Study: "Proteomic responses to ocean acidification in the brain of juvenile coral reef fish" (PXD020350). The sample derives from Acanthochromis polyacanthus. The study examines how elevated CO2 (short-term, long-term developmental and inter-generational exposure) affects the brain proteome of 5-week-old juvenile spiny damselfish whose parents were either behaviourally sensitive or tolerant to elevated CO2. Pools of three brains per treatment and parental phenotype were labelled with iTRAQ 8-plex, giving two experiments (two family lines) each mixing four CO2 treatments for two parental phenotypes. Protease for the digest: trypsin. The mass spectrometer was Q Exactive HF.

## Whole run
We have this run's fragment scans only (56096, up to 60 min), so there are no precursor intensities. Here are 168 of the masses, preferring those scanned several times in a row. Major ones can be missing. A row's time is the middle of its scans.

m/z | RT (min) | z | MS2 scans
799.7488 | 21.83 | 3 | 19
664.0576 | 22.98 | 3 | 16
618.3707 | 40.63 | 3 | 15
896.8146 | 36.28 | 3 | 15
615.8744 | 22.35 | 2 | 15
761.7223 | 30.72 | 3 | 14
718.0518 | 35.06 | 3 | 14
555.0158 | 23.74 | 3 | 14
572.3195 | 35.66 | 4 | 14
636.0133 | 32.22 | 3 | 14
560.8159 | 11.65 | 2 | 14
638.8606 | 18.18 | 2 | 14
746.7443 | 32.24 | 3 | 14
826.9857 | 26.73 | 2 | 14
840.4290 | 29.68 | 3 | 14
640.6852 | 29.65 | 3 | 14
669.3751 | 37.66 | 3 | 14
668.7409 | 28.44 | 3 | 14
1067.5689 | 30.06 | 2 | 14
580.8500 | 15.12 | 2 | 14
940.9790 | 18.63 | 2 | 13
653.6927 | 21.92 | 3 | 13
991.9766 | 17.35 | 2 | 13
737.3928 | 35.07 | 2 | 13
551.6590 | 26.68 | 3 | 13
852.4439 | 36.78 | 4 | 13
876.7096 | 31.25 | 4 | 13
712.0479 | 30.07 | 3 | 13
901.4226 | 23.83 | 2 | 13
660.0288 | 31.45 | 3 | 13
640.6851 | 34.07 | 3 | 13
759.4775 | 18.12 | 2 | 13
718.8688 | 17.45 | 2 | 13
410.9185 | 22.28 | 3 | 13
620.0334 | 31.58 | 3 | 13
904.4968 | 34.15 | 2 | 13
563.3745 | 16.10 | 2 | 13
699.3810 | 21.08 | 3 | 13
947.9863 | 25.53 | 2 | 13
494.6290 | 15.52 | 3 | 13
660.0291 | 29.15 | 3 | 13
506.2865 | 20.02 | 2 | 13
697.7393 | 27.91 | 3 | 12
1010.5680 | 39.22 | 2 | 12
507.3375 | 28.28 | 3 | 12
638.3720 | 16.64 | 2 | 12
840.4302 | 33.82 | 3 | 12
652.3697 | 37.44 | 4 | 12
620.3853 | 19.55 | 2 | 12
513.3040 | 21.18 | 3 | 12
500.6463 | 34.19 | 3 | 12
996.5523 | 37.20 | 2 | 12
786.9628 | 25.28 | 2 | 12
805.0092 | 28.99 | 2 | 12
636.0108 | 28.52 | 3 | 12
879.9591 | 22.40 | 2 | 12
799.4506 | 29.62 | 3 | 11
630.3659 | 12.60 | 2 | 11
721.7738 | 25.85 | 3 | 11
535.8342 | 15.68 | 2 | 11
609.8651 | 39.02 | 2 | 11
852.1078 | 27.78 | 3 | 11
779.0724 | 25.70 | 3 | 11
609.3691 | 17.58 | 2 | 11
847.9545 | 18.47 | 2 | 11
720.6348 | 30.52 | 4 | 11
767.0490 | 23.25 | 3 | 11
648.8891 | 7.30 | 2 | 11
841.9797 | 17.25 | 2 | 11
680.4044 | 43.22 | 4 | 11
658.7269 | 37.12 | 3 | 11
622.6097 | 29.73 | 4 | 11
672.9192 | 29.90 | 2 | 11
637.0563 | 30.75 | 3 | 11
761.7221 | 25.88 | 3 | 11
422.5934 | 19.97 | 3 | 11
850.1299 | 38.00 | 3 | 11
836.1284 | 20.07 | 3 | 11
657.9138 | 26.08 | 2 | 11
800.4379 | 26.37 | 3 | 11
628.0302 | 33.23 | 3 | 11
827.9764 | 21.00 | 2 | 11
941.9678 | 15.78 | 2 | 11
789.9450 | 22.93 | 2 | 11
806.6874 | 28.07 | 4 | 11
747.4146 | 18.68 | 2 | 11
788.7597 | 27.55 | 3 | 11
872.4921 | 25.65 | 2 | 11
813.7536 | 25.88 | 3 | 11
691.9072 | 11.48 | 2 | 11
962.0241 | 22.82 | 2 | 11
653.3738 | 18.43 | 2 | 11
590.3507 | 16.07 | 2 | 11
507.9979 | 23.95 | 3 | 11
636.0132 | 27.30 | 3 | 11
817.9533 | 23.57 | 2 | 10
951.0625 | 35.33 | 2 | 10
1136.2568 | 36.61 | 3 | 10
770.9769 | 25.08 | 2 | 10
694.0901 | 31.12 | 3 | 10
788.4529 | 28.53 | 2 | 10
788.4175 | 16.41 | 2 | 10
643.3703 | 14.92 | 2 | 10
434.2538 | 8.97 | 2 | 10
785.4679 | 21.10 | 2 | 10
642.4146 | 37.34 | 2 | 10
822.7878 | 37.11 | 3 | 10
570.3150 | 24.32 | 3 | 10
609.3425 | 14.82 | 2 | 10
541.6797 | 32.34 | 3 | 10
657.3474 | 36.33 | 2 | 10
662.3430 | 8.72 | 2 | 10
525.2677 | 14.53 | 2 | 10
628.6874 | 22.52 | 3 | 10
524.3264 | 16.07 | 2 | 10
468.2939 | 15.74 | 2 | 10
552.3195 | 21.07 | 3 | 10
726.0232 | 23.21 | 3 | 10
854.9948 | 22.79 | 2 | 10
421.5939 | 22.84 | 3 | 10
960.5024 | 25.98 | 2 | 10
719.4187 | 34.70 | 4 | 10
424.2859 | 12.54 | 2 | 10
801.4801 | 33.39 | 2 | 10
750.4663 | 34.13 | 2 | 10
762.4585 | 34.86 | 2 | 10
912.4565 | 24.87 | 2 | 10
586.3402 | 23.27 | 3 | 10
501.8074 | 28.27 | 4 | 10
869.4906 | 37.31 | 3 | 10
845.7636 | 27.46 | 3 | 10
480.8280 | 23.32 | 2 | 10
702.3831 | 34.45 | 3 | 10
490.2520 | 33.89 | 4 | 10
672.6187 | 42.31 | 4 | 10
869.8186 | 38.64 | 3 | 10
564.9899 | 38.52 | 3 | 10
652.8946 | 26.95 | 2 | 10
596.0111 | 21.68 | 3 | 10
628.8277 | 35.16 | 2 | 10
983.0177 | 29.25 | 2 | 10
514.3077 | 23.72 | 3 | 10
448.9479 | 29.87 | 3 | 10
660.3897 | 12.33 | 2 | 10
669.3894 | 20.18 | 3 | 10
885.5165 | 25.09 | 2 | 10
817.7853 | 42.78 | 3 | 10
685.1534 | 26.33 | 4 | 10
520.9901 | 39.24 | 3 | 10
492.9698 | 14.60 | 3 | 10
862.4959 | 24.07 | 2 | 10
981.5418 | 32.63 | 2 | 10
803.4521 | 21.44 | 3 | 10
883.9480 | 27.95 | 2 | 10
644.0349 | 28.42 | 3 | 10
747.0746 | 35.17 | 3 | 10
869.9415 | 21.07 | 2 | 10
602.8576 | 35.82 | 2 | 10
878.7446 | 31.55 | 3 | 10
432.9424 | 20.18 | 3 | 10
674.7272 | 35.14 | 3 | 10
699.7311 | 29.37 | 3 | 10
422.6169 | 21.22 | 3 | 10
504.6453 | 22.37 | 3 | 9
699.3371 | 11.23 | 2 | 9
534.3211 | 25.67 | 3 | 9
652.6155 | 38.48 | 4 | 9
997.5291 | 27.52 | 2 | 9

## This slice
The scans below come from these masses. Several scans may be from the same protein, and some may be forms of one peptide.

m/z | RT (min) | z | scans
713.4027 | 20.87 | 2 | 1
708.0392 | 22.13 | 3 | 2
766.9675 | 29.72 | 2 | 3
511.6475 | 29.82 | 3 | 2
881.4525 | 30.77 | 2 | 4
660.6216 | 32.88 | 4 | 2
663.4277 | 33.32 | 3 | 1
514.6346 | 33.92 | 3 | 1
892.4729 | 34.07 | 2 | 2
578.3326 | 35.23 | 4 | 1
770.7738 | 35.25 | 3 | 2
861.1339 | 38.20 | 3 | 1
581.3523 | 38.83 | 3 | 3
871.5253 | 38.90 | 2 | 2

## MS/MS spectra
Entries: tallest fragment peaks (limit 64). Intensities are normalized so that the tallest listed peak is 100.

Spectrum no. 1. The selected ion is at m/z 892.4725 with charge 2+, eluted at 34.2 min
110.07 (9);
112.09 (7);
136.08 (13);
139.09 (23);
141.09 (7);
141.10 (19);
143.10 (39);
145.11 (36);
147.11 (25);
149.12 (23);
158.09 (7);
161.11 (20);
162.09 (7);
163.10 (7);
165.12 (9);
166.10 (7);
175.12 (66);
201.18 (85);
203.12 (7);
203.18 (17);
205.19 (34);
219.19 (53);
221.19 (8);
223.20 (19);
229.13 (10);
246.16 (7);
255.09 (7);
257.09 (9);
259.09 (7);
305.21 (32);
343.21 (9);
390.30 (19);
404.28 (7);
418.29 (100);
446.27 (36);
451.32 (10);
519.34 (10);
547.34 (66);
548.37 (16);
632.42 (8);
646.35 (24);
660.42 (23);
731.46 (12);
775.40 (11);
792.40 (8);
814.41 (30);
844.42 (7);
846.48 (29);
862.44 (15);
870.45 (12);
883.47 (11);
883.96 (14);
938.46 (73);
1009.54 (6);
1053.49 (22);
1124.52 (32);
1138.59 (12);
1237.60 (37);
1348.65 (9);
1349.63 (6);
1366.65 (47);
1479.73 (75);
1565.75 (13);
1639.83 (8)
Proposed sequence: [iTRAQ8plex]-LELADYEAESLAR
Certainty: very strong, 99%
From: Regulator of G protein signaling 7a (A0A3Q1FXL0)
Peak labels:
* 112.09 = imm(R-NH3)
* 136.08 = imm(Y)
* 158.09 = y1-NH3+
* 175.12 = y1+
* 229.13 = y2-NH3+
* 246.16 = y2+
* 390.30 = a1+
* 418.29 = b1+
* 446.27 = y4+
* 519.34 = a2+
* 547.34 = b2+
* 632.42 = a3+
* 646.35 = y6+
* 660.42 = b3+
* 731.46 = b4+
* 775.40 = y7+
* 846.48 = b5+
* 883.47 = prec-H2O++
* 883.96 = prec-NH3++
* 938.46 = y8+
* 1009.54 = b6+
* 1053.49 = y9+
* 1124.52 = y10+
* 1138.59 = b7+
* 1237.60 = y11+
* 1348.65 = y12-H2O+
* 1349.63 = y12-NH3+
* 1366.65 = y12+

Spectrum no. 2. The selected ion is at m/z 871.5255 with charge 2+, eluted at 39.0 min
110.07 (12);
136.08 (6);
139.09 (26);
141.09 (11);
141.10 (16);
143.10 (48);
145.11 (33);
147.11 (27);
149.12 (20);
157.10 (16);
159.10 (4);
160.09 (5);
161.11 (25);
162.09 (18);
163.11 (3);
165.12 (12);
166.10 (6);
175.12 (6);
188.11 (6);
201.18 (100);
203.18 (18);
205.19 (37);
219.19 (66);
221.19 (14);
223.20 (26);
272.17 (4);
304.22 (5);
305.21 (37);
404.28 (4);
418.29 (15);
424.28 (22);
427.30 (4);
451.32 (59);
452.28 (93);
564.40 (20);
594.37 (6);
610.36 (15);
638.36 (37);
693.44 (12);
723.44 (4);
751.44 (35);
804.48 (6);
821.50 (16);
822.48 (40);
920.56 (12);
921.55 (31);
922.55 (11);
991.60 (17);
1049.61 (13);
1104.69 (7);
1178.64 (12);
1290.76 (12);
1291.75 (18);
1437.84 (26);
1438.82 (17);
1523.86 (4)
Proposed sequence: [iTRAQ8plex]-FWLAVQELK[iTRAQ8plex]
Certainty: very strong, 99%
From: Regulator of G protein signaling 7a (A0A3Q1FXL0)
Peak labels:
* 305.21 = whole tag
* 424.28 = a1+
* 451.32 = y1+
* 452.28 = b1+
* 564.40 = y2+
* 610.36 = a2+
* 638.36 = b2+
* 693.44 = y3+
* 723.44 = a3+
* 751.44 = b3+
* 804.48 = b4-H2O+
* 821.50 = y4+
* 822.48 = b4+
* 920.56 = y5+
* 921.55 = b5+
* 991.60 = y6+
* 1049.61 = b6+
* 1104.69 = y7+
* 1178.64 = b7+
* 1290.76 = y8+
* 1291.75 = b8+

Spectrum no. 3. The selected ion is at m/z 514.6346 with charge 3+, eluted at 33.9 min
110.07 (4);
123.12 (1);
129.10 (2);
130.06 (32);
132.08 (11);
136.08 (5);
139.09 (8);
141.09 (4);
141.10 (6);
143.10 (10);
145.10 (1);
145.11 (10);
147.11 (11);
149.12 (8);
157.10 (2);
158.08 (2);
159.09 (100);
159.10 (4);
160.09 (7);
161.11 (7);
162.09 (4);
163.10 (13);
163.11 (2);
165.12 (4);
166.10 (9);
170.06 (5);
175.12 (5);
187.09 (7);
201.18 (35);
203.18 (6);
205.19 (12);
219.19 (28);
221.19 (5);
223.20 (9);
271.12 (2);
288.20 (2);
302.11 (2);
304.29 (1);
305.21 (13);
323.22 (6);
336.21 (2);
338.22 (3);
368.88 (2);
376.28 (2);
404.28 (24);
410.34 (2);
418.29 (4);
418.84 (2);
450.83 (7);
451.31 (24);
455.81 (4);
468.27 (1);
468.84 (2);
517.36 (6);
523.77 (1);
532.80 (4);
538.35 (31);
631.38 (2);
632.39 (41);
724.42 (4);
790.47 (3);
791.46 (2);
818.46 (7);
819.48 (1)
Proposed sequence: [iTRAQ8plex]-VLDWWSK[iTRAQ8plex]
Certainty: very strong, 99%
From: Otoferlin a (A0A3Q1EZK3)
Peak labels:
* 159.09 = imm(W)
* 302.11 = DW internal
* 305.21 = whole tag
* 376.28 = a1+
* 404.28 = b1+
* 451.31 = y1+
* 517.36 = b2+
* 538.35 = y2+
* 632.39 = b3+
* 724.42 = y3+
* 790.47 = a4+
* 818.46 = b4+

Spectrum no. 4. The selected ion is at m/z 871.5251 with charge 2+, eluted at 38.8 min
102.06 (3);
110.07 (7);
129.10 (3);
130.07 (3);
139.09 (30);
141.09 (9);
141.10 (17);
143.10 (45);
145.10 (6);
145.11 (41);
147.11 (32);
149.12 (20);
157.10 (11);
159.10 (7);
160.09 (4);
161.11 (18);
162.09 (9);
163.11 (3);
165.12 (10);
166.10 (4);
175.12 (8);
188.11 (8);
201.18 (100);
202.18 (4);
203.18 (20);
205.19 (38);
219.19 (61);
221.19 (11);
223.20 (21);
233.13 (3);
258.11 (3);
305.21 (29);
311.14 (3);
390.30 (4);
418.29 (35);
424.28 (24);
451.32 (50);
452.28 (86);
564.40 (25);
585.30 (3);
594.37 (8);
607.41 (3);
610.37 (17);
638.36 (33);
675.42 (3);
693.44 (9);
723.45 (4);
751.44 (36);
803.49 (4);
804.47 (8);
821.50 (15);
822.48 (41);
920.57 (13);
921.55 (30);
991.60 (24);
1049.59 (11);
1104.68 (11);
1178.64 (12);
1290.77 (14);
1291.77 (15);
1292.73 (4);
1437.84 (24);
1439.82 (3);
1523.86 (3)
The same precursor as scan 2 and at about the same time. The peaks in common include scan 2's y1+, y2+, y3+, y4+, y5+, y6+, y7+ and y8+.
Proposed sequence: [iTRAQ8plex]-FWLAVQELK[iTRAQ8plex]
Certainty: very strong, 99%
From: Regulator of G protein signaling 7a (A0A3Q1FXL0)
Peak labels:
* 102.06 = imm(E)
* 258.11 = QE internal
* 305.21 = whole tag
* 424.28 = a1+
* 451.32 = y1+
* 452.28 = b1+
* 564.40 = y2+
* 610.37 = a2+
* 638.36 = b2+
* 675.42 = y3-H2O+
* 693.44 = y3+
* 723.45 = a3+
* 751.44 = b3+
* 803.49 = y4-H2O+
* 804.47 = b4-H2O+
* 821.50 = y4+
* 822.48 = b4+
* 920.57 = y5+
* 921.55 = b5+
* 991.60 = y6+
* 1049.59 = b6+
* 1104.68 = y7+
* 1178.64 = b7+
* 1290.77 = y8+
* 1291.77 = y8+ M+1

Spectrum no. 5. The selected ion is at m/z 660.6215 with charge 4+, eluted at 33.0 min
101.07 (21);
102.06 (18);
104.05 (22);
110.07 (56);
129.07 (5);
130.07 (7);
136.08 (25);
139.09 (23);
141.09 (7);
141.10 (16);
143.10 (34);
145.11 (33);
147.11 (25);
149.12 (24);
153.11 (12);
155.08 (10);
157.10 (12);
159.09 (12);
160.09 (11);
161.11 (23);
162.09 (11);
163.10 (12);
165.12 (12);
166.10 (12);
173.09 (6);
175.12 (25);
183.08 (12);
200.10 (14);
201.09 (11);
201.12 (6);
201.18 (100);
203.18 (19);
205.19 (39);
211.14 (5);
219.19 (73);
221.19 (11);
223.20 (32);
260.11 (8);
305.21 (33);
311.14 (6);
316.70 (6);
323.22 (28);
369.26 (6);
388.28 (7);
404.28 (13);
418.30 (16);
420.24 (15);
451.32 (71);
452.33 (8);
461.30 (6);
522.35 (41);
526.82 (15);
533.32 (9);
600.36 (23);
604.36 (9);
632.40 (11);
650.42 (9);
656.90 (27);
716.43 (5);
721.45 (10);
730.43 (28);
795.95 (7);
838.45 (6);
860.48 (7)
Proposed sequence: [iTRAQ8plex]-K[iTRAQ8plex]WEFIFMQAEAQAK[iTRAQ8plex]
Certainty: very strong, 99%
From: Regulator of G protein signaling 7a (A0A3Q1FXL0)
Peak labels:
* 101.07 = imm(Q)
* 102.06 = imm(E)
* 104.05 = imm(M)
* 159.09 = imm(W)
* 305.21 = whole tag
* 369.26 = b1++
* 451.32 = y1+
* 522.35 = y2+
* 526.82 = b3++
* 600.36 = b4++
* 650.42 = y3+
* 656.90 = b5++
* 721.45 = y4+
* 730.43 = b6++
* 795.95 = b7++

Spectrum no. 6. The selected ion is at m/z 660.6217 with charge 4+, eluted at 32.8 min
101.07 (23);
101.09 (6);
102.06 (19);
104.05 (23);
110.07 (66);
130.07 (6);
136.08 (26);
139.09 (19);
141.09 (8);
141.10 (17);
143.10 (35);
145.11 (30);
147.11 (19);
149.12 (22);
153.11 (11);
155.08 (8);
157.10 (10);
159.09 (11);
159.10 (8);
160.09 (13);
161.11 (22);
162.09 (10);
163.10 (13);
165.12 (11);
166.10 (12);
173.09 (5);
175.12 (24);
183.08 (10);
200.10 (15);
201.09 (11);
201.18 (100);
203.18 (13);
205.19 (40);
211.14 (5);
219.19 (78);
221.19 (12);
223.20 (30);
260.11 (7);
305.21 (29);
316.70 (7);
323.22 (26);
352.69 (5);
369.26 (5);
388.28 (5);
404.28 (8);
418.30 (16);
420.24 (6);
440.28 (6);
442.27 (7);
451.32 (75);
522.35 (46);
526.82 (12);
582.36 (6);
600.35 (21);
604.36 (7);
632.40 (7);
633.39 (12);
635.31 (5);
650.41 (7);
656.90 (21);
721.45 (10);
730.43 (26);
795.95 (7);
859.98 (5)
Same precursor as scan 5 and at about the same time. The peaks in common include scan 5's b4++, b5++, b6++, b7++, y1+, y2+, y3+ and y4+.
Proposed sequence: [iTRAQ8plex]-K[iTRAQ8plex]WEFIFMQAEAQAK[iTRAQ8plex]
Certainty: very strong, 99%
From: Regulator of G protein signaling 7a (A0A3Q1FXL0)
Peak labels:
* 101.07 = imm(Q)
* 102.06 = imm(E)
* 104.05 = imm(M)
* 159.09 = imm(W)
* 305.21 = whole tag
* 369.26 = b1++
* 451.32 = y1+
* 522.35 = y2+
* 526.82 = b3++
* 600.35 = b4++
* 633.39 = y3-NH3+
* 650.41 = y3+
* 656.90 = b5++
* 721.45 = y4+
* 730.43 = b6++
* 795.95 = b7++
* 859.98 = b8++

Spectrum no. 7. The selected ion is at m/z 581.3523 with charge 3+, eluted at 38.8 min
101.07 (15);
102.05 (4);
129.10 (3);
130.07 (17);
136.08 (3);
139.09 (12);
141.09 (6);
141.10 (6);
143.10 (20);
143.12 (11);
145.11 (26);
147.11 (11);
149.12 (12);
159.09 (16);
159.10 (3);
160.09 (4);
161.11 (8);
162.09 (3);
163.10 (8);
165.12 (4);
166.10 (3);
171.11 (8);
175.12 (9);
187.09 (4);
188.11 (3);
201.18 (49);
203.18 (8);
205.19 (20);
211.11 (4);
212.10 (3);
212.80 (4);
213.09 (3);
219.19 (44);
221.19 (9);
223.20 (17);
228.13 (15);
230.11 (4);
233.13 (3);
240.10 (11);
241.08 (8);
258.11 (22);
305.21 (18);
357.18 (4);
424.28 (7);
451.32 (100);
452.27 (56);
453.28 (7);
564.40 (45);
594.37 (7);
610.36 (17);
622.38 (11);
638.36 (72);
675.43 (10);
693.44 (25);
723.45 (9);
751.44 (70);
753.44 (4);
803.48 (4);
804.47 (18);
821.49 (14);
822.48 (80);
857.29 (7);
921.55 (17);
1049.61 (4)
Same neutral mass as scan 4, at another charge and at about the same time. Shared peaks include that scan's b3+, b4+, b5+, b6+, y1+, y2+, y3+ and y4+.
Proposed sequence: [iTRAQ8plex]-FWLAVQELK[iTRAQ8plex]
Certainty: very strong, 99%
From: Regulator of G protein signaling 7a (A0A3Q1FXL0)
Peak labels:
* 101.07 = imm(Q)
* 102.05 = imm(E)
* 143.12 = AV-CO internal
* 159.09 = imm(W)
* 171.11 = AV internal
* 228.13 = VQ internal
* 230.11 = QE-CO internal
* 240.10 = QE-H2O internal
* 258.11 = QE internal
* 305.21 = whole tag
* 357.18 = VQE internal
* 424.28 = a1+
* 451.32 = y1+
* 452.27 = b1+
* 564.40 = y2+
* 610.36 = a2+
* 638.36 = b2+
* 675.43 = y3-H2O+
* 693.44 = y3+
* 723.45 = a3+
* 751.44 = b3+
* 803.48 = y4-H2O+
* 804.47 = b4-H2O+
* 821.49 = y4+
* 822.48 = b4+
* 921.55 = b5+
* 1049.61 = b6+

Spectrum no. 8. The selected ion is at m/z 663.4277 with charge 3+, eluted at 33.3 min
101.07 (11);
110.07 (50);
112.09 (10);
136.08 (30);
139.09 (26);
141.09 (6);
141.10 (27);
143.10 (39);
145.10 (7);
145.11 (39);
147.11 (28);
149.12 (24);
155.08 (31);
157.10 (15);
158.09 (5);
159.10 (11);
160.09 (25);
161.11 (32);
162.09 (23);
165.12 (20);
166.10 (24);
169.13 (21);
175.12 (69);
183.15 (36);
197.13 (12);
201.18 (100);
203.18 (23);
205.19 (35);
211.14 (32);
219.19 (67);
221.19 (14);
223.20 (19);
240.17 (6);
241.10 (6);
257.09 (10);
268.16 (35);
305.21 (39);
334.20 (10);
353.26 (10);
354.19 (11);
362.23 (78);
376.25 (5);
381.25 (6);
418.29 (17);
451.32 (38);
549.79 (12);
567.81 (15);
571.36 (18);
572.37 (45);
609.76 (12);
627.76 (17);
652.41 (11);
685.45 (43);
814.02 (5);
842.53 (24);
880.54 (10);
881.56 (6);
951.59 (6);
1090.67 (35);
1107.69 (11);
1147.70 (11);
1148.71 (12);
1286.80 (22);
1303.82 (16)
Proposed sequence: [iTRAQ8plex]-GPILPVPLGIRPVLSR
Certainty: strong, 90%
From: Otoferlin a (A0A3Q1EZK3)
Peak labels:
* 112.09 = imm(R-NH3)
* 158.09 = y1-NH3+
* 175.12 = y1+
* 268.16 = PLG internal
* 305.21 = whole tag
* 362.23 = b1+
* 381.25 = PLGI internal
* 571.36 = y5+
* 572.37 = b3+
* 652.41 = y12++
* 685.45 = b4+
* 814.02 = y15++
* 880.54 = y8-NH3+
* 881.56 = b6+
* 1090.67 = y10-NH3+
* 1107.69 = y10+
* 1148.71 = b9+
* 1286.80 = y12-NH3+
* 1303.82 = y12+

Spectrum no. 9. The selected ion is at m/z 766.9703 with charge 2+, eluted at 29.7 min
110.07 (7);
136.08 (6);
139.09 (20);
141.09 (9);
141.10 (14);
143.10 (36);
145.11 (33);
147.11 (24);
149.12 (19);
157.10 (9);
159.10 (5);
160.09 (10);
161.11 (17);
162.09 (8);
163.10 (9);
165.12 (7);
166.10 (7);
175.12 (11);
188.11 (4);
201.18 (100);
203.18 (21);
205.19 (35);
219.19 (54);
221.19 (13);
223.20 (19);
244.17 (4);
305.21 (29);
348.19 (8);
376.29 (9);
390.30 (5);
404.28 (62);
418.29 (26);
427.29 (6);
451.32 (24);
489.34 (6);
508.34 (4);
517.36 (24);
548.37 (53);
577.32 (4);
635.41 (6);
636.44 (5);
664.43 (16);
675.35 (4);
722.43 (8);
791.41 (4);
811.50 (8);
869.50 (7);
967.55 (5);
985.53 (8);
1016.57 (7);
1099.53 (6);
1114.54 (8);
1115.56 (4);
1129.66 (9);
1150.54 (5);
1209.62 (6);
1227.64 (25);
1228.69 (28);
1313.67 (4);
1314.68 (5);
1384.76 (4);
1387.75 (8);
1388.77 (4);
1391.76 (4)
Proposed sequence: [iTRAQ8plex]-VLFFSSPK[iTRAQ8plex]
Certainty: very strong, 99%
From: 26S proteasome non-ATPase regulatory subunit 8 (A0A3Q1GK95)
Peak labels:
* 305.21 = whole tag
* 376.29 = a1+
* 404.28 = b1+
* 451.32 = y1+
* 517.36 = b2+
* 548.37 = y2+
* 635.41 = y3+
* 636.44 = a3+
* 664.43 = b3+
* 722.43 = y4+
* 811.50 = b4+
* 869.50 = y5+
* 967.55 = b6-H2O+
* 1016.57 = y6+
* 1129.66 = y7+

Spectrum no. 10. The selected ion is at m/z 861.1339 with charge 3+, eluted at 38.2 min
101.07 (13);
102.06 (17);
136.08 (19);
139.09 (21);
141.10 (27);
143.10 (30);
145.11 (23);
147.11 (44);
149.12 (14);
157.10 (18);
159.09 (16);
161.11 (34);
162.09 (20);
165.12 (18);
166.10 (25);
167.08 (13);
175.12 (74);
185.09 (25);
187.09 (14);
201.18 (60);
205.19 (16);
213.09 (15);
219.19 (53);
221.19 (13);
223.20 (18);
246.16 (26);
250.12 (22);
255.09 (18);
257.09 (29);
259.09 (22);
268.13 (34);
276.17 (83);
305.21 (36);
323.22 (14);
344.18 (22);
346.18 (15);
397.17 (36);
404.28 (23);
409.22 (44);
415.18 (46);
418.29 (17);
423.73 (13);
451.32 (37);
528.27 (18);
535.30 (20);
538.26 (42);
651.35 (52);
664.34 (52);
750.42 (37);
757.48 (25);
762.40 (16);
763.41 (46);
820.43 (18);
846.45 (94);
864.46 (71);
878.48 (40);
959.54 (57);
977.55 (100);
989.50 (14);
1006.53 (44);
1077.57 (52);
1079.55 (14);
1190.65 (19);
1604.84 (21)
Proposed sequence: [iTRAQ8plex]-TEEVTIPSTELAQQVIEYAR
Certainty: strong, 90%
From: 26S proteasome non-ATPase regulatory subunit 8 (A0A3Q1GK95)
Peak labels:
* 101.07 = imm(Q)
* 102.06 = imm(E)
* 136.08 = imm(Y)
* 157.10 = PS-CO internal
* 167.08 = PS-H2O internal
* 175.12 = y1+
* 185.09 = PS internal
* 246.16 = y2+
* 259.09 = EE internal
* 305.21 = whole tag
* 344.18 = TEL internal
* 409.22 = y3+
* 415.18 = PSTE internal
* 528.27 = PSTEL internal
* 535.30 = b2+
* 538.26 = y4+
* 651.35 = y5+
* 664.34 = b3+
* 750.42 = y6+
* 763.41 = b4+
* 846.45 = b5-H2O+
* 864.46 = b5+
* 878.48 = y7+
* 977.55 = b6+
* 989.50 = y8-NH3+
* 1006.53 = y8+
* 1077.57 = y9+
* 1079.55 = y19-H2O++
* 1190.65 = y10+
* 1604.84 = y14+

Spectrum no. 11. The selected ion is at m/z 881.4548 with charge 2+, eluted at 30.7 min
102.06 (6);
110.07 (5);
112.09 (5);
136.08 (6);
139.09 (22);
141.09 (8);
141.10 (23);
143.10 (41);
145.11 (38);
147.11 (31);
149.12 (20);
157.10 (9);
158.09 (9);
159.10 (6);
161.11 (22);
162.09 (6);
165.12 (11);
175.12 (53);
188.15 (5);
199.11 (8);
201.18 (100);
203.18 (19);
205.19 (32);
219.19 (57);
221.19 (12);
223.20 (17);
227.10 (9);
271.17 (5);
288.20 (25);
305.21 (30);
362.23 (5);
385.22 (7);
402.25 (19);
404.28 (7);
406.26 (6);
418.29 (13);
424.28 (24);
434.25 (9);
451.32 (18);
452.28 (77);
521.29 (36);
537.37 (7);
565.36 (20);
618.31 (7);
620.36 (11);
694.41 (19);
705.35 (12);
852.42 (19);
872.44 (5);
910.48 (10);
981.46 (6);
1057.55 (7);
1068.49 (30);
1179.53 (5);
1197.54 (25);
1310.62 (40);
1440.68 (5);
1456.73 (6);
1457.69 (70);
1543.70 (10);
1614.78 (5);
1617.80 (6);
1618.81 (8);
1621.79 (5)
Proposed sequence: [iTRAQ8plex]-FLESEFSSENLR
Certainty: very strong, 99%
From: Regulator of G protein signaling 7a (A0A3Q1FXL0)
Peak labels:
* 102.06 = imm(E)
* 112.09 = imm(R-NH3)
* 158.09 = y1-NH3+
* 175.12 = y1+
* 271.17 = y2-NH3+
* 288.20 = y2+
* 305.21 = whole tag
* 385.22 = y3-NH3+
* 402.25 = y3+
* 424.28 = a1+
* 452.28 = b1+
* 537.37 = a2+
* 565.36 = b2+
* 694.41 = b3+
* 705.35 = y6+
* 852.42 = y7+
* 872.44 = prec-H2O++
* 910.48 = b5+
* 981.46 = y8+
* 1057.55 = b6+
* 1068.49 = y9+
* 1179.53 = y10-H2O+
* 1197.54 = y10+
* 1310.62 = y11+

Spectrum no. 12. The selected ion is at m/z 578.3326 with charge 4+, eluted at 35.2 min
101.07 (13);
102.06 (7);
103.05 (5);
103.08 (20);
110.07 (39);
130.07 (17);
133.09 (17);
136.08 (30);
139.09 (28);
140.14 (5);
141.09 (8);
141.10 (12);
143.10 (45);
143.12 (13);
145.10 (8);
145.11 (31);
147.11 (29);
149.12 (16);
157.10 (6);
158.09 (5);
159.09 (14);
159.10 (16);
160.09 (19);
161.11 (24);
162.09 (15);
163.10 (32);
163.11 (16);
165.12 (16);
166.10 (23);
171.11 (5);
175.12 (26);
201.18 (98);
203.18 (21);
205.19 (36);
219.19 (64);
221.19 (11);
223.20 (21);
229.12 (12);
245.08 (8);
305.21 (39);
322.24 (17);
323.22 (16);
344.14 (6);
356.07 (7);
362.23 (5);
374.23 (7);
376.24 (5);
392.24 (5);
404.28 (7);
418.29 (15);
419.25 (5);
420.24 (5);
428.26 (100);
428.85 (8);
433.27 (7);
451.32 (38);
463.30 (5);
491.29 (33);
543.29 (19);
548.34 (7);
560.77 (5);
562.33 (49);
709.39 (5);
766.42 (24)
Proposed sequence: [iTRAQ8plex]-WAFGIDEVLK[iTRAQ8plex]DPVGR
Certainty: very strong, 99%
From: Regulator of G protein signaling 7a (A0A3Q1FXL0)
Peak labels:
* 102.06 = imm(E)
* 158.09 = y1-NH3+
* 159.09 = imm(W)
* 175.12 = y1+
* 305.21 = whole tag
* 344.14 = DEV internal
* 428.26 = y4+
* 463.30 = a1+
* 491.29 = b1+
* 543.29 = y5+
* 562.33 = b2+
* 709.39 = b3+
* 766.42 = b4+

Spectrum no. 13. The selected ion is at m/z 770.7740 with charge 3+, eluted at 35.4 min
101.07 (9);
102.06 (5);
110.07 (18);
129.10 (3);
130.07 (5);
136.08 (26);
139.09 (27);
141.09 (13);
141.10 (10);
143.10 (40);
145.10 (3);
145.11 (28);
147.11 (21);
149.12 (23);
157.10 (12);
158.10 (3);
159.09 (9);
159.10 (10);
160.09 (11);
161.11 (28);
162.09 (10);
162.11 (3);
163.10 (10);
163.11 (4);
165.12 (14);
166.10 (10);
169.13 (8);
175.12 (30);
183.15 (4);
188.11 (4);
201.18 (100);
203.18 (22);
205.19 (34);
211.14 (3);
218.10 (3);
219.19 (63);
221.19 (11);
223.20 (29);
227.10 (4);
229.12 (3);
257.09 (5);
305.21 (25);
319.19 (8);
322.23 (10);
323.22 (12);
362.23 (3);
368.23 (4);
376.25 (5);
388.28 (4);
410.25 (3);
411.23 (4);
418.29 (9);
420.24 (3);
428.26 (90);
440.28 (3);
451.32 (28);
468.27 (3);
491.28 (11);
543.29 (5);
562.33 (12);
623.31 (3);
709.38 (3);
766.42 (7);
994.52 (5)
Same neutral mass as scan 12, in a different charge state and at about the same time. Shared peaks include that scan's b1+, b2+, b4+, y1+, y4+ and y5+.
Proposed sequence: [iTRAQ8plex]-WAFGIDEVLK[iTRAQ8plex]DPVGR
Certainty: very strong, 99%
From: Regulator of G protein signaling 7a (A0A3Q1FXL0)
Peak labels:
* 102.06 = imm(E)
* 159.09 = imm(W)
* 175.12 = y1+
* 305.21 = whole tag
* 410.25 = y4-H2O+
* 411.23 = y4-NH3+
* 428.26 = y4+
* 491.28 = b1+
* 543.29 = y5+
* 562.33 = b2+
* 766.42 = b4+
* 994.52 = b6+

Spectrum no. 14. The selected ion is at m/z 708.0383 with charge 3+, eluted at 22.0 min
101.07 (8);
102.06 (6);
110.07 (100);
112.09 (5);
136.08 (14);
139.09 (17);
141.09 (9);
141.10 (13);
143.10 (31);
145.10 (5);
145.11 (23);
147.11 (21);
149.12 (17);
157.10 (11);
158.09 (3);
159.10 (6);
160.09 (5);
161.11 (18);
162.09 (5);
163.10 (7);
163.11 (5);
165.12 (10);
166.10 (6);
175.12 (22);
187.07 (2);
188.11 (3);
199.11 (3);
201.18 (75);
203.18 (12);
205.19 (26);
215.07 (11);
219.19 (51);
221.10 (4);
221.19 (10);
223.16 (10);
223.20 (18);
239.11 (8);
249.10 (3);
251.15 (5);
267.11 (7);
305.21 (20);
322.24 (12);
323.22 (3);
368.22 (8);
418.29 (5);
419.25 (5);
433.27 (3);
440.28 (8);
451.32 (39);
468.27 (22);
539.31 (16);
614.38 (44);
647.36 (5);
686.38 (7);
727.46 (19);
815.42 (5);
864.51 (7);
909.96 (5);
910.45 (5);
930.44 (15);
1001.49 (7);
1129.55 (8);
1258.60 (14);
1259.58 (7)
Proposed sequence: [iTRAQ8plex]-YAFEDAQEHIYK[iTRAQ8plex]
Certainty: very strong, 99%
From: Regulator of G protein signaling 7a (A0A3Q1FXL0)
Peak labels:
* 101.07 = imm(Q)
* 102.06 = imm(E)
* 110.07 = imm(H)
* 136.08 = imm(Y)
* 305.21 = whole tag
* 440.28 = a1+
* 451.32 = y1+
* 468.27 = b1+
* 539.31 = b2+
* 614.38 = y2+
* 686.38 = b3+
* 727.46 = y3+
* 815.42 = b4+
* 864.51 = y4+
* 930.44 = b5+
* 1001.49 = b6+
* 1129.55 = b7+
* 1258.60 = b8+

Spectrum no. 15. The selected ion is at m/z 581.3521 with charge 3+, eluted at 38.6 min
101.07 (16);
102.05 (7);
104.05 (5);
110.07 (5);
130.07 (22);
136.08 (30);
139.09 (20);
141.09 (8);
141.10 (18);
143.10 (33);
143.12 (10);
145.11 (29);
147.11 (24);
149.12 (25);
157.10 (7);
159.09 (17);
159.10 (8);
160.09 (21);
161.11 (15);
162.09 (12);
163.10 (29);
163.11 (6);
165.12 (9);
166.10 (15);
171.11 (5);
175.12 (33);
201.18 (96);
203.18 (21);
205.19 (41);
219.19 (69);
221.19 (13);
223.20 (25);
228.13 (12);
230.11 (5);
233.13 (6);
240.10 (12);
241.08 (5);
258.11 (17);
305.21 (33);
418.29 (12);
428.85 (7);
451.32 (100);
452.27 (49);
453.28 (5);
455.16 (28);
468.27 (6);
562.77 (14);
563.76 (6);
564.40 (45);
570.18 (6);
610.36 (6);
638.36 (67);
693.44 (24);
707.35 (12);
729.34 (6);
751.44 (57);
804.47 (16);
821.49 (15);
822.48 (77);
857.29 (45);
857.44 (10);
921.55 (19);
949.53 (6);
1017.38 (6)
Same precursor as scan 7 and at about the same time. Recurring here: that scan's b2+, b3+, b4+, b5+, y1+, y2+ and y3+.
Proposed sequence: [iTRAQ8plex]-FWLAVQELK[iTRAQ8plex]
Certainty: very strong, 99%
From: Regulator of G protein signaling 7a (A0A3Q1FXL0)
Peak labels:
* 101.07 = imm(Q)
* 102.05 = imm(E)
* 159.09 = imm(W)
* 451.32 = y1+
* 452.27 = y5-NH3++
* 564.40 = y2+
* 610.36 = a2+
* 638.36 = b2+
* 693.44 = y3+
* 751.44 = b3+
* 804.47 = b4-H2O+
* 822.48 = b4+
* 921.55 = b5+

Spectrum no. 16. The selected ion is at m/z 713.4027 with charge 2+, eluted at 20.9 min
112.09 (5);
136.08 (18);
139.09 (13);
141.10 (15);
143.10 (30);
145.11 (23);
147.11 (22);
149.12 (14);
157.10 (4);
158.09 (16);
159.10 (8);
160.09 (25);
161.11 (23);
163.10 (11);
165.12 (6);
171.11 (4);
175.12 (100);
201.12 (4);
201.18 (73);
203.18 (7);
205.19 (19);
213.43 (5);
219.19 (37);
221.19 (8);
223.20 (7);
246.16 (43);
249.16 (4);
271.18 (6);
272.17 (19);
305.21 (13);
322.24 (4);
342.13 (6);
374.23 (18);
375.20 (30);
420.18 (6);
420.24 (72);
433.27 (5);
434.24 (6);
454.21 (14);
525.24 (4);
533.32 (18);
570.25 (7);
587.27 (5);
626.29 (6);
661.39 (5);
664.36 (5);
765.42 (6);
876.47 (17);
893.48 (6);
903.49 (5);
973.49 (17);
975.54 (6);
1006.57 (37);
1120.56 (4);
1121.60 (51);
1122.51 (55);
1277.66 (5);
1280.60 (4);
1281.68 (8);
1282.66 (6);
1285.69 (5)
Proposed sequence: [iTRAQ8plex]-DIQTNVYIR
Certainty: very strong, 99%
From: 26S proteasome non-ATPase regulatory subunit 8 (A0A3Q1GK95)
Peak labels:
* 112.09 = imm(R-NH3)
* 136.08 = imm(Y)
* 158.09 = y1-NH3+
* 175.12 = y1+
* 271.18 = y2-NH3+
* 305.21 = whole tag
* 420.24 = b1+
* 434.24 = y3-NH3+
* 533.32 = b2+
* 661.39 = b3+
* 765.42 = y6+
* 876.47 = b5+
* 893.48 = y7+
* 975.54 = b6+
* 1006.57 = y8+
* 1121.60 = b7-NH3+

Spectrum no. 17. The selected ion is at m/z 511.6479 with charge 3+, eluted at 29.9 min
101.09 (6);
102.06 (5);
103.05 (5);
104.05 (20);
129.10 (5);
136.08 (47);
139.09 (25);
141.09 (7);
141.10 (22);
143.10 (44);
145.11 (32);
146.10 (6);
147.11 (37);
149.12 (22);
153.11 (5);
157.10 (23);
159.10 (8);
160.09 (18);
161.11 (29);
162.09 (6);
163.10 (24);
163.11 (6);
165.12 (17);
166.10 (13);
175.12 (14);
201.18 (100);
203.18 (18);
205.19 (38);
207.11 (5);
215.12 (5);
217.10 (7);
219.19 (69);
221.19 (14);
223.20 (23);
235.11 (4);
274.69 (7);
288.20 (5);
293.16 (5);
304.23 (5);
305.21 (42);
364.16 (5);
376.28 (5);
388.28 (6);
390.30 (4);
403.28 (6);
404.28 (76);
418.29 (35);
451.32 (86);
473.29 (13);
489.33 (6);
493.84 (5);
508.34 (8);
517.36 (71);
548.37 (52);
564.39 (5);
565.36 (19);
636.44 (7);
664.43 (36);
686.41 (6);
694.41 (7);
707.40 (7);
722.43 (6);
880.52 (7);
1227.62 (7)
Same neutral mass as scan 9, at another charge and at about the same time. Shared peaks include that scan's b1+, b2+, b3+, y1+, y2+ and y4+.
Proposed sequence: [iTRAQ8plex]-VLFFSSPK[iTRAQ8plex]
Certainty: very strong, 99%
From: 26S proteasome non-ATPase regulatory subunit 8 (A0A3Q1GK95)
Peak labels:
* 274.69 = y2++
* 305.21 = whole tag
* 376.28 = a1+
* 404.28 = b1+
* 451.32 = y1+
* 517.36 = b2+
* 548.37 = y2+
* 664.43 = b3+
* 722.43 = y4+
* 880.52 = b5-H2O+

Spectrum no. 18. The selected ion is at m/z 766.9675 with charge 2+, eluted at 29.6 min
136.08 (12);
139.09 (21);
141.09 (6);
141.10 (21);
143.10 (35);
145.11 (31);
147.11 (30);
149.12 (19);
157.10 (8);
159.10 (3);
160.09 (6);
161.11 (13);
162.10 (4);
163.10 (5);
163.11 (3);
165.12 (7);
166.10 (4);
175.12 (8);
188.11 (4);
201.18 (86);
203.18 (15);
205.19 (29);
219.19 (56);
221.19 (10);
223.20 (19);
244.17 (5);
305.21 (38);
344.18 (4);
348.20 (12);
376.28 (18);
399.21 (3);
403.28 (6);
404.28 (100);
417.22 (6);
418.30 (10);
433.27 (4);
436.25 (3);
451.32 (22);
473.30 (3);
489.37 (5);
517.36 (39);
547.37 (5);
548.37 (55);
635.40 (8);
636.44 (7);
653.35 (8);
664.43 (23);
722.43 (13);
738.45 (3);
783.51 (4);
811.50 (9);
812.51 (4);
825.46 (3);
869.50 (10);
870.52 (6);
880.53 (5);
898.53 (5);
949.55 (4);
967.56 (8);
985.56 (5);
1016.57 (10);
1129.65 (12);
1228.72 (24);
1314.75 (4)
The same neutral mass as scan 17, in a different charge state and at about the same time. The peaks in common include that scan's b1+, b2+, b3+, y1+, y2+ and y4+.
Proposed sequence: [iTRAQ8plex]-VLFFSSPK[iTRAQ8plex]
Certainty: very strong, 99%
From: 26S proteasome non-ATPase regulatory subunit 8 (A0A3Q1GK95)
Peak labels:
* 305.21 = whole tag
* 376.28 = a1+
* 404.28 = b1+
* 451.32 = y1+
* 489.37 = a2+
* 517.36 = b2+
* 548.37 = y2+
* 635.40 = y3+
* 636.44 = a3+
* 664.43 = b3+
* 722.43 = y4+
* 811.50 = b4+
* 869.50 = y5+
* 880.53 = b5-H2O+
* 898.53 = b5+
* 967.56 = b6-H2O+
* 985.56 = b6+
* 1016.57 = y6+
* 1129.65 = y7+

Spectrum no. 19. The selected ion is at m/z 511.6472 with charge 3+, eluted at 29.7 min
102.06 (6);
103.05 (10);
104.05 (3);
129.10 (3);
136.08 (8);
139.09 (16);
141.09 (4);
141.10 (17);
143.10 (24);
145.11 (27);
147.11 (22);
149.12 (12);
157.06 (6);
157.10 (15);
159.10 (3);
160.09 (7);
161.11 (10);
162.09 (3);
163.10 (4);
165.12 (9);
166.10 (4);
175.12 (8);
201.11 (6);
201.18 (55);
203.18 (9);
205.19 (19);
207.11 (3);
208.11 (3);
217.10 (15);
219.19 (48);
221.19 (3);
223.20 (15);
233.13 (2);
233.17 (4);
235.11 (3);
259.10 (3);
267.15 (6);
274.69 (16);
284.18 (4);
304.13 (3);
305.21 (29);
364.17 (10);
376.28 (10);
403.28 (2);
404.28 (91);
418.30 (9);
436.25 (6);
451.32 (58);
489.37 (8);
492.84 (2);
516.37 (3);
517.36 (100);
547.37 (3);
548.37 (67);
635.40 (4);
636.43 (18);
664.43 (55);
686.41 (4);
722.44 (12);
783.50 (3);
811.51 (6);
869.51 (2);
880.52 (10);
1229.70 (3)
The same neutral mass as scan 18, at another charge and at about the same time. The peaks in common include that scan's b2+, b3+, b4+, y1+, y2+, y3+, y4+ and y5+.
Proposed sequence: [iTRAQ8plex]-VLFFSSPK[iTRAQ8plex]
Certainty: very strong, 99%
From: 26S proteasome non-ATPase regulatory subunit 8 (A0A3Q1GK95)
Peak labels:
* 207.11 = FS-CO internal
* 217.10 = FS-H2O internal
* 235.11 = FS internal
* 274.69 = y2++
* 305.21 = whole tag
* 376.28 = a1+
* 404.28 = b1+
* 451.32 = y1+
* 489.37 = a2+
* 517.36 = b2+
* 548.37 = y2+
* 635.40 = y3+
* 636.43 = a3+
* 664.43 = b3+
* 722.44 = y4+
* 811.51 = b4+
* 869.51 = y5+
* 880.52 = b5-H2O+

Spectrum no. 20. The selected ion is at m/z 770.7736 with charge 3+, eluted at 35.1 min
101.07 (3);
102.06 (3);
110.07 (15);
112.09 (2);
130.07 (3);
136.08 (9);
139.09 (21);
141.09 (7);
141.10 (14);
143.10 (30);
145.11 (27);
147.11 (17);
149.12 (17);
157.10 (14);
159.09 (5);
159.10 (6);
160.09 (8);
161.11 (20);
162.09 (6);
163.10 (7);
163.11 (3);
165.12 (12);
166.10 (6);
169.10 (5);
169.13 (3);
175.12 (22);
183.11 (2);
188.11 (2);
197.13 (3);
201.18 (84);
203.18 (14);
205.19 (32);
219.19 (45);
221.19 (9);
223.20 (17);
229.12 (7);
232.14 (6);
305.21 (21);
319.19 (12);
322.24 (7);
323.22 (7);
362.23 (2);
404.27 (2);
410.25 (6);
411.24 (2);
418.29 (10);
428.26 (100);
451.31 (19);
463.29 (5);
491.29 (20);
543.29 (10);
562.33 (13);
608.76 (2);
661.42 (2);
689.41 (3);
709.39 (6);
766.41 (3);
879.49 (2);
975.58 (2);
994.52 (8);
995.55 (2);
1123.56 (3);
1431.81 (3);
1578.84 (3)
Same precursor as scan 13 and at about the same time. Shared peaks include scan 13's b1+, b2+, b4+, b6+, y1+, y4+ and y5+.
Proposed sequence: [iTRAQ8plex]-WAFGIDEVLK[iTRAQ8plex]DPVGR
Certainty: very strong, 99%
From: Regulator of G protein signaling 7a (A0A3Q1FXL0)
Peak labels:
* 102.06 = imm(E)
* 112.09 = imm(R-NH3)
* 159.09 = imm(W)
* 175.12 = y1+
* 232.14 = y2+
* 305.21 = whole tag
* 410.25 = y4-H2O+
* 411.24 = y4-NH3+
* 428.26 = y4+
* 463.29 = a1+
* 491.29 = b1+
* 543.29 = y5+
* 562.33 = b2+
* 709.39 = b3+
* 766.41 = b4+
* 879.49 = b5+
* 975.58 = y6+
* 994.52 = b6+
* 1123.56 = b7+
* 1431.81 = y10+

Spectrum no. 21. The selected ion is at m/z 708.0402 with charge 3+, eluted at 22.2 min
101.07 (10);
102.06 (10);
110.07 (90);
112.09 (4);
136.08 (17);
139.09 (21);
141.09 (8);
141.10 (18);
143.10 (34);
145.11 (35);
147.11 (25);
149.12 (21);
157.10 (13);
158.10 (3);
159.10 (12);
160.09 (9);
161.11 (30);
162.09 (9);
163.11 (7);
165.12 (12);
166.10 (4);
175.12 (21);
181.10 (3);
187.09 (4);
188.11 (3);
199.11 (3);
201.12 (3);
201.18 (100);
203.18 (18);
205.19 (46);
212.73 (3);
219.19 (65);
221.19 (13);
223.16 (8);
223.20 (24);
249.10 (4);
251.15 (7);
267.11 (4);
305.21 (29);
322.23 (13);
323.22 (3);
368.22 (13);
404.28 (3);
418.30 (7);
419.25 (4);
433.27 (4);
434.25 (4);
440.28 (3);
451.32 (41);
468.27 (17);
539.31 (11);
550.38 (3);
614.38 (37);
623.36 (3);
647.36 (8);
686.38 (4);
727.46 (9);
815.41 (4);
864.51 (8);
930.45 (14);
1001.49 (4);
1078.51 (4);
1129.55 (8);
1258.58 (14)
Same precursor as scan 14 and at about the same time. Recurring here: that scan's b5+, b6+, b7+, b8+, y1+, y2+, y3+ and y4+.
Proposed sequence: [iTRAQ8plex]-YAFEDAQEHIYK[iTRAQ8plex]
Certainty: very strong, 99%
From: Regulator of G protein signaling 7a (A0A3Q1FXL0)
Peak labels:
* 101.07 = imm(Q)
* 102.06 = imm(E)
* 110.07 = imm(H)
* 136.08 = imm(Y)
* 305.21 = whole tag
* 440.28 = a1+
* 451.32 = y1+
* 468.27 = b1+
* 539.31 = b2+
* 614.38 = y2+
* 686.38 = b3+
* 727.46 = y3+
* 815.41 = b4+
* 864.51 = y4+
* 930.45 = b5+
* 1001.49 = b6+
* 1129.55 = b7+
* 1258.58 = b8+

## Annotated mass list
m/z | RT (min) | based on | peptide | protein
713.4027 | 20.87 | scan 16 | [iTRAQ8plex]-DIQTNVYIR | 26S proteasome non-ATPase regulatory subunit 8 (A0A3Q1GK95)
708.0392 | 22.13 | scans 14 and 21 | [iTRAQ8plex]-YAFEDAQEHIYK[iTRAQ8plex] | Regulator of G protein signaling 7a (A0A3Q1FXL0)
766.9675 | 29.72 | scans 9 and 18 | [iTRAQ8plex]-VLFFSSPK[iTRAQ8plex] | 26S proteasome non-ATPase regulatory subunit 8 (A0A3Q1GK95)
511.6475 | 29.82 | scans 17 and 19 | [iTRAQ8plex]-VLFFSSPK[iTRAQ8plex] | 26S proteasome non-ATPase regulatory subunit 8 (A0A3Q1GK95)
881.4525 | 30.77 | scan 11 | [iTRAQ8plex]-FLESEFSSENLR | Regulator of G protein signaling 7a (A0A3Q1FXL0)
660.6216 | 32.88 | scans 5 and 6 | [iTRAQ8plex]-K[iTRAQ8plex]WEFIFMQAEAQAK[iTRAQ8plex] | Regulator of G protein signaling 7a (A0A3Q1FXL0)
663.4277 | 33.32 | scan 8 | [iTRAQ8plex]-GPILPVPLGIRPVLSR | Otoferlin a (A0A3Q1EZK3)
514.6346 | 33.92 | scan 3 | [iTRAQ8plex]-VLDWWSK[iTRAQ8plex] | Otoferlin a (A0A3Q1EZK3)
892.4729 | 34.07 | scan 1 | [iTRAQ8plex]-LELADYEAESLAR | Regulator of G protein signaling 7a (A0A3Q1FXL0)
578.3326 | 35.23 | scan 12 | [iTRAQ8plex]-WAFGIDEVLK[iTRAQ8plex]DPVGR | Regulator of G protein signaling 7a (A0A3Q1FXL0)
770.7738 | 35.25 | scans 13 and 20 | [iTRAQ8plex]-WAFGIDEVLK[iTRAQ8plex]DPVGR | Regulator of G protein signaling 7a (A0A3Q1FXL0)
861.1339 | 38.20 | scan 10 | [iTRAQ8plex]-TEEVTIPSTELAQQVIEYAR | 26S proteasome non-ATPase regulatory subunit 8 (A0A3Q1GK95)
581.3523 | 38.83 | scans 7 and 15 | [iTRAQ8plex]-FWLAVQELK[iTRAQ8plex] | Regulator of G protein signaling 7a (A0A3Q1FXL0)
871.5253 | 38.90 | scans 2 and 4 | [iTRAQ8plex]-FWLAVQELK[iTRAQ8plex] | Regulator of G protein signaling 7a (A0A3Q1FXL0)

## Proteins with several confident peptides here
- Scans 1, 2, 4, 5, 6, 7, 11, 12, 13, 14, 15, 20 and 21: 6 peptides of Regulator of G protein signaling 7a (A0A3Q1FXL0). These scans cover residues 223-235, 243-256, 410-424, 430-450 and 497-508 of its 539 residues.
- Scans 3 and 8: 2 peptides of Otoferlin a (A0A3Q1EZK3). These scans cover residues 888-903 and 1055-1061 of its 1670 residues.
- Scans 9, 10, 16, 17, 18 and 19: 3 peptides of 26S proteasome non-ATPase regulatory subunit 8 (A0A3Q1GK95). These scans cover residues 134-142, 205-212 and 240-259 of its 265 residues.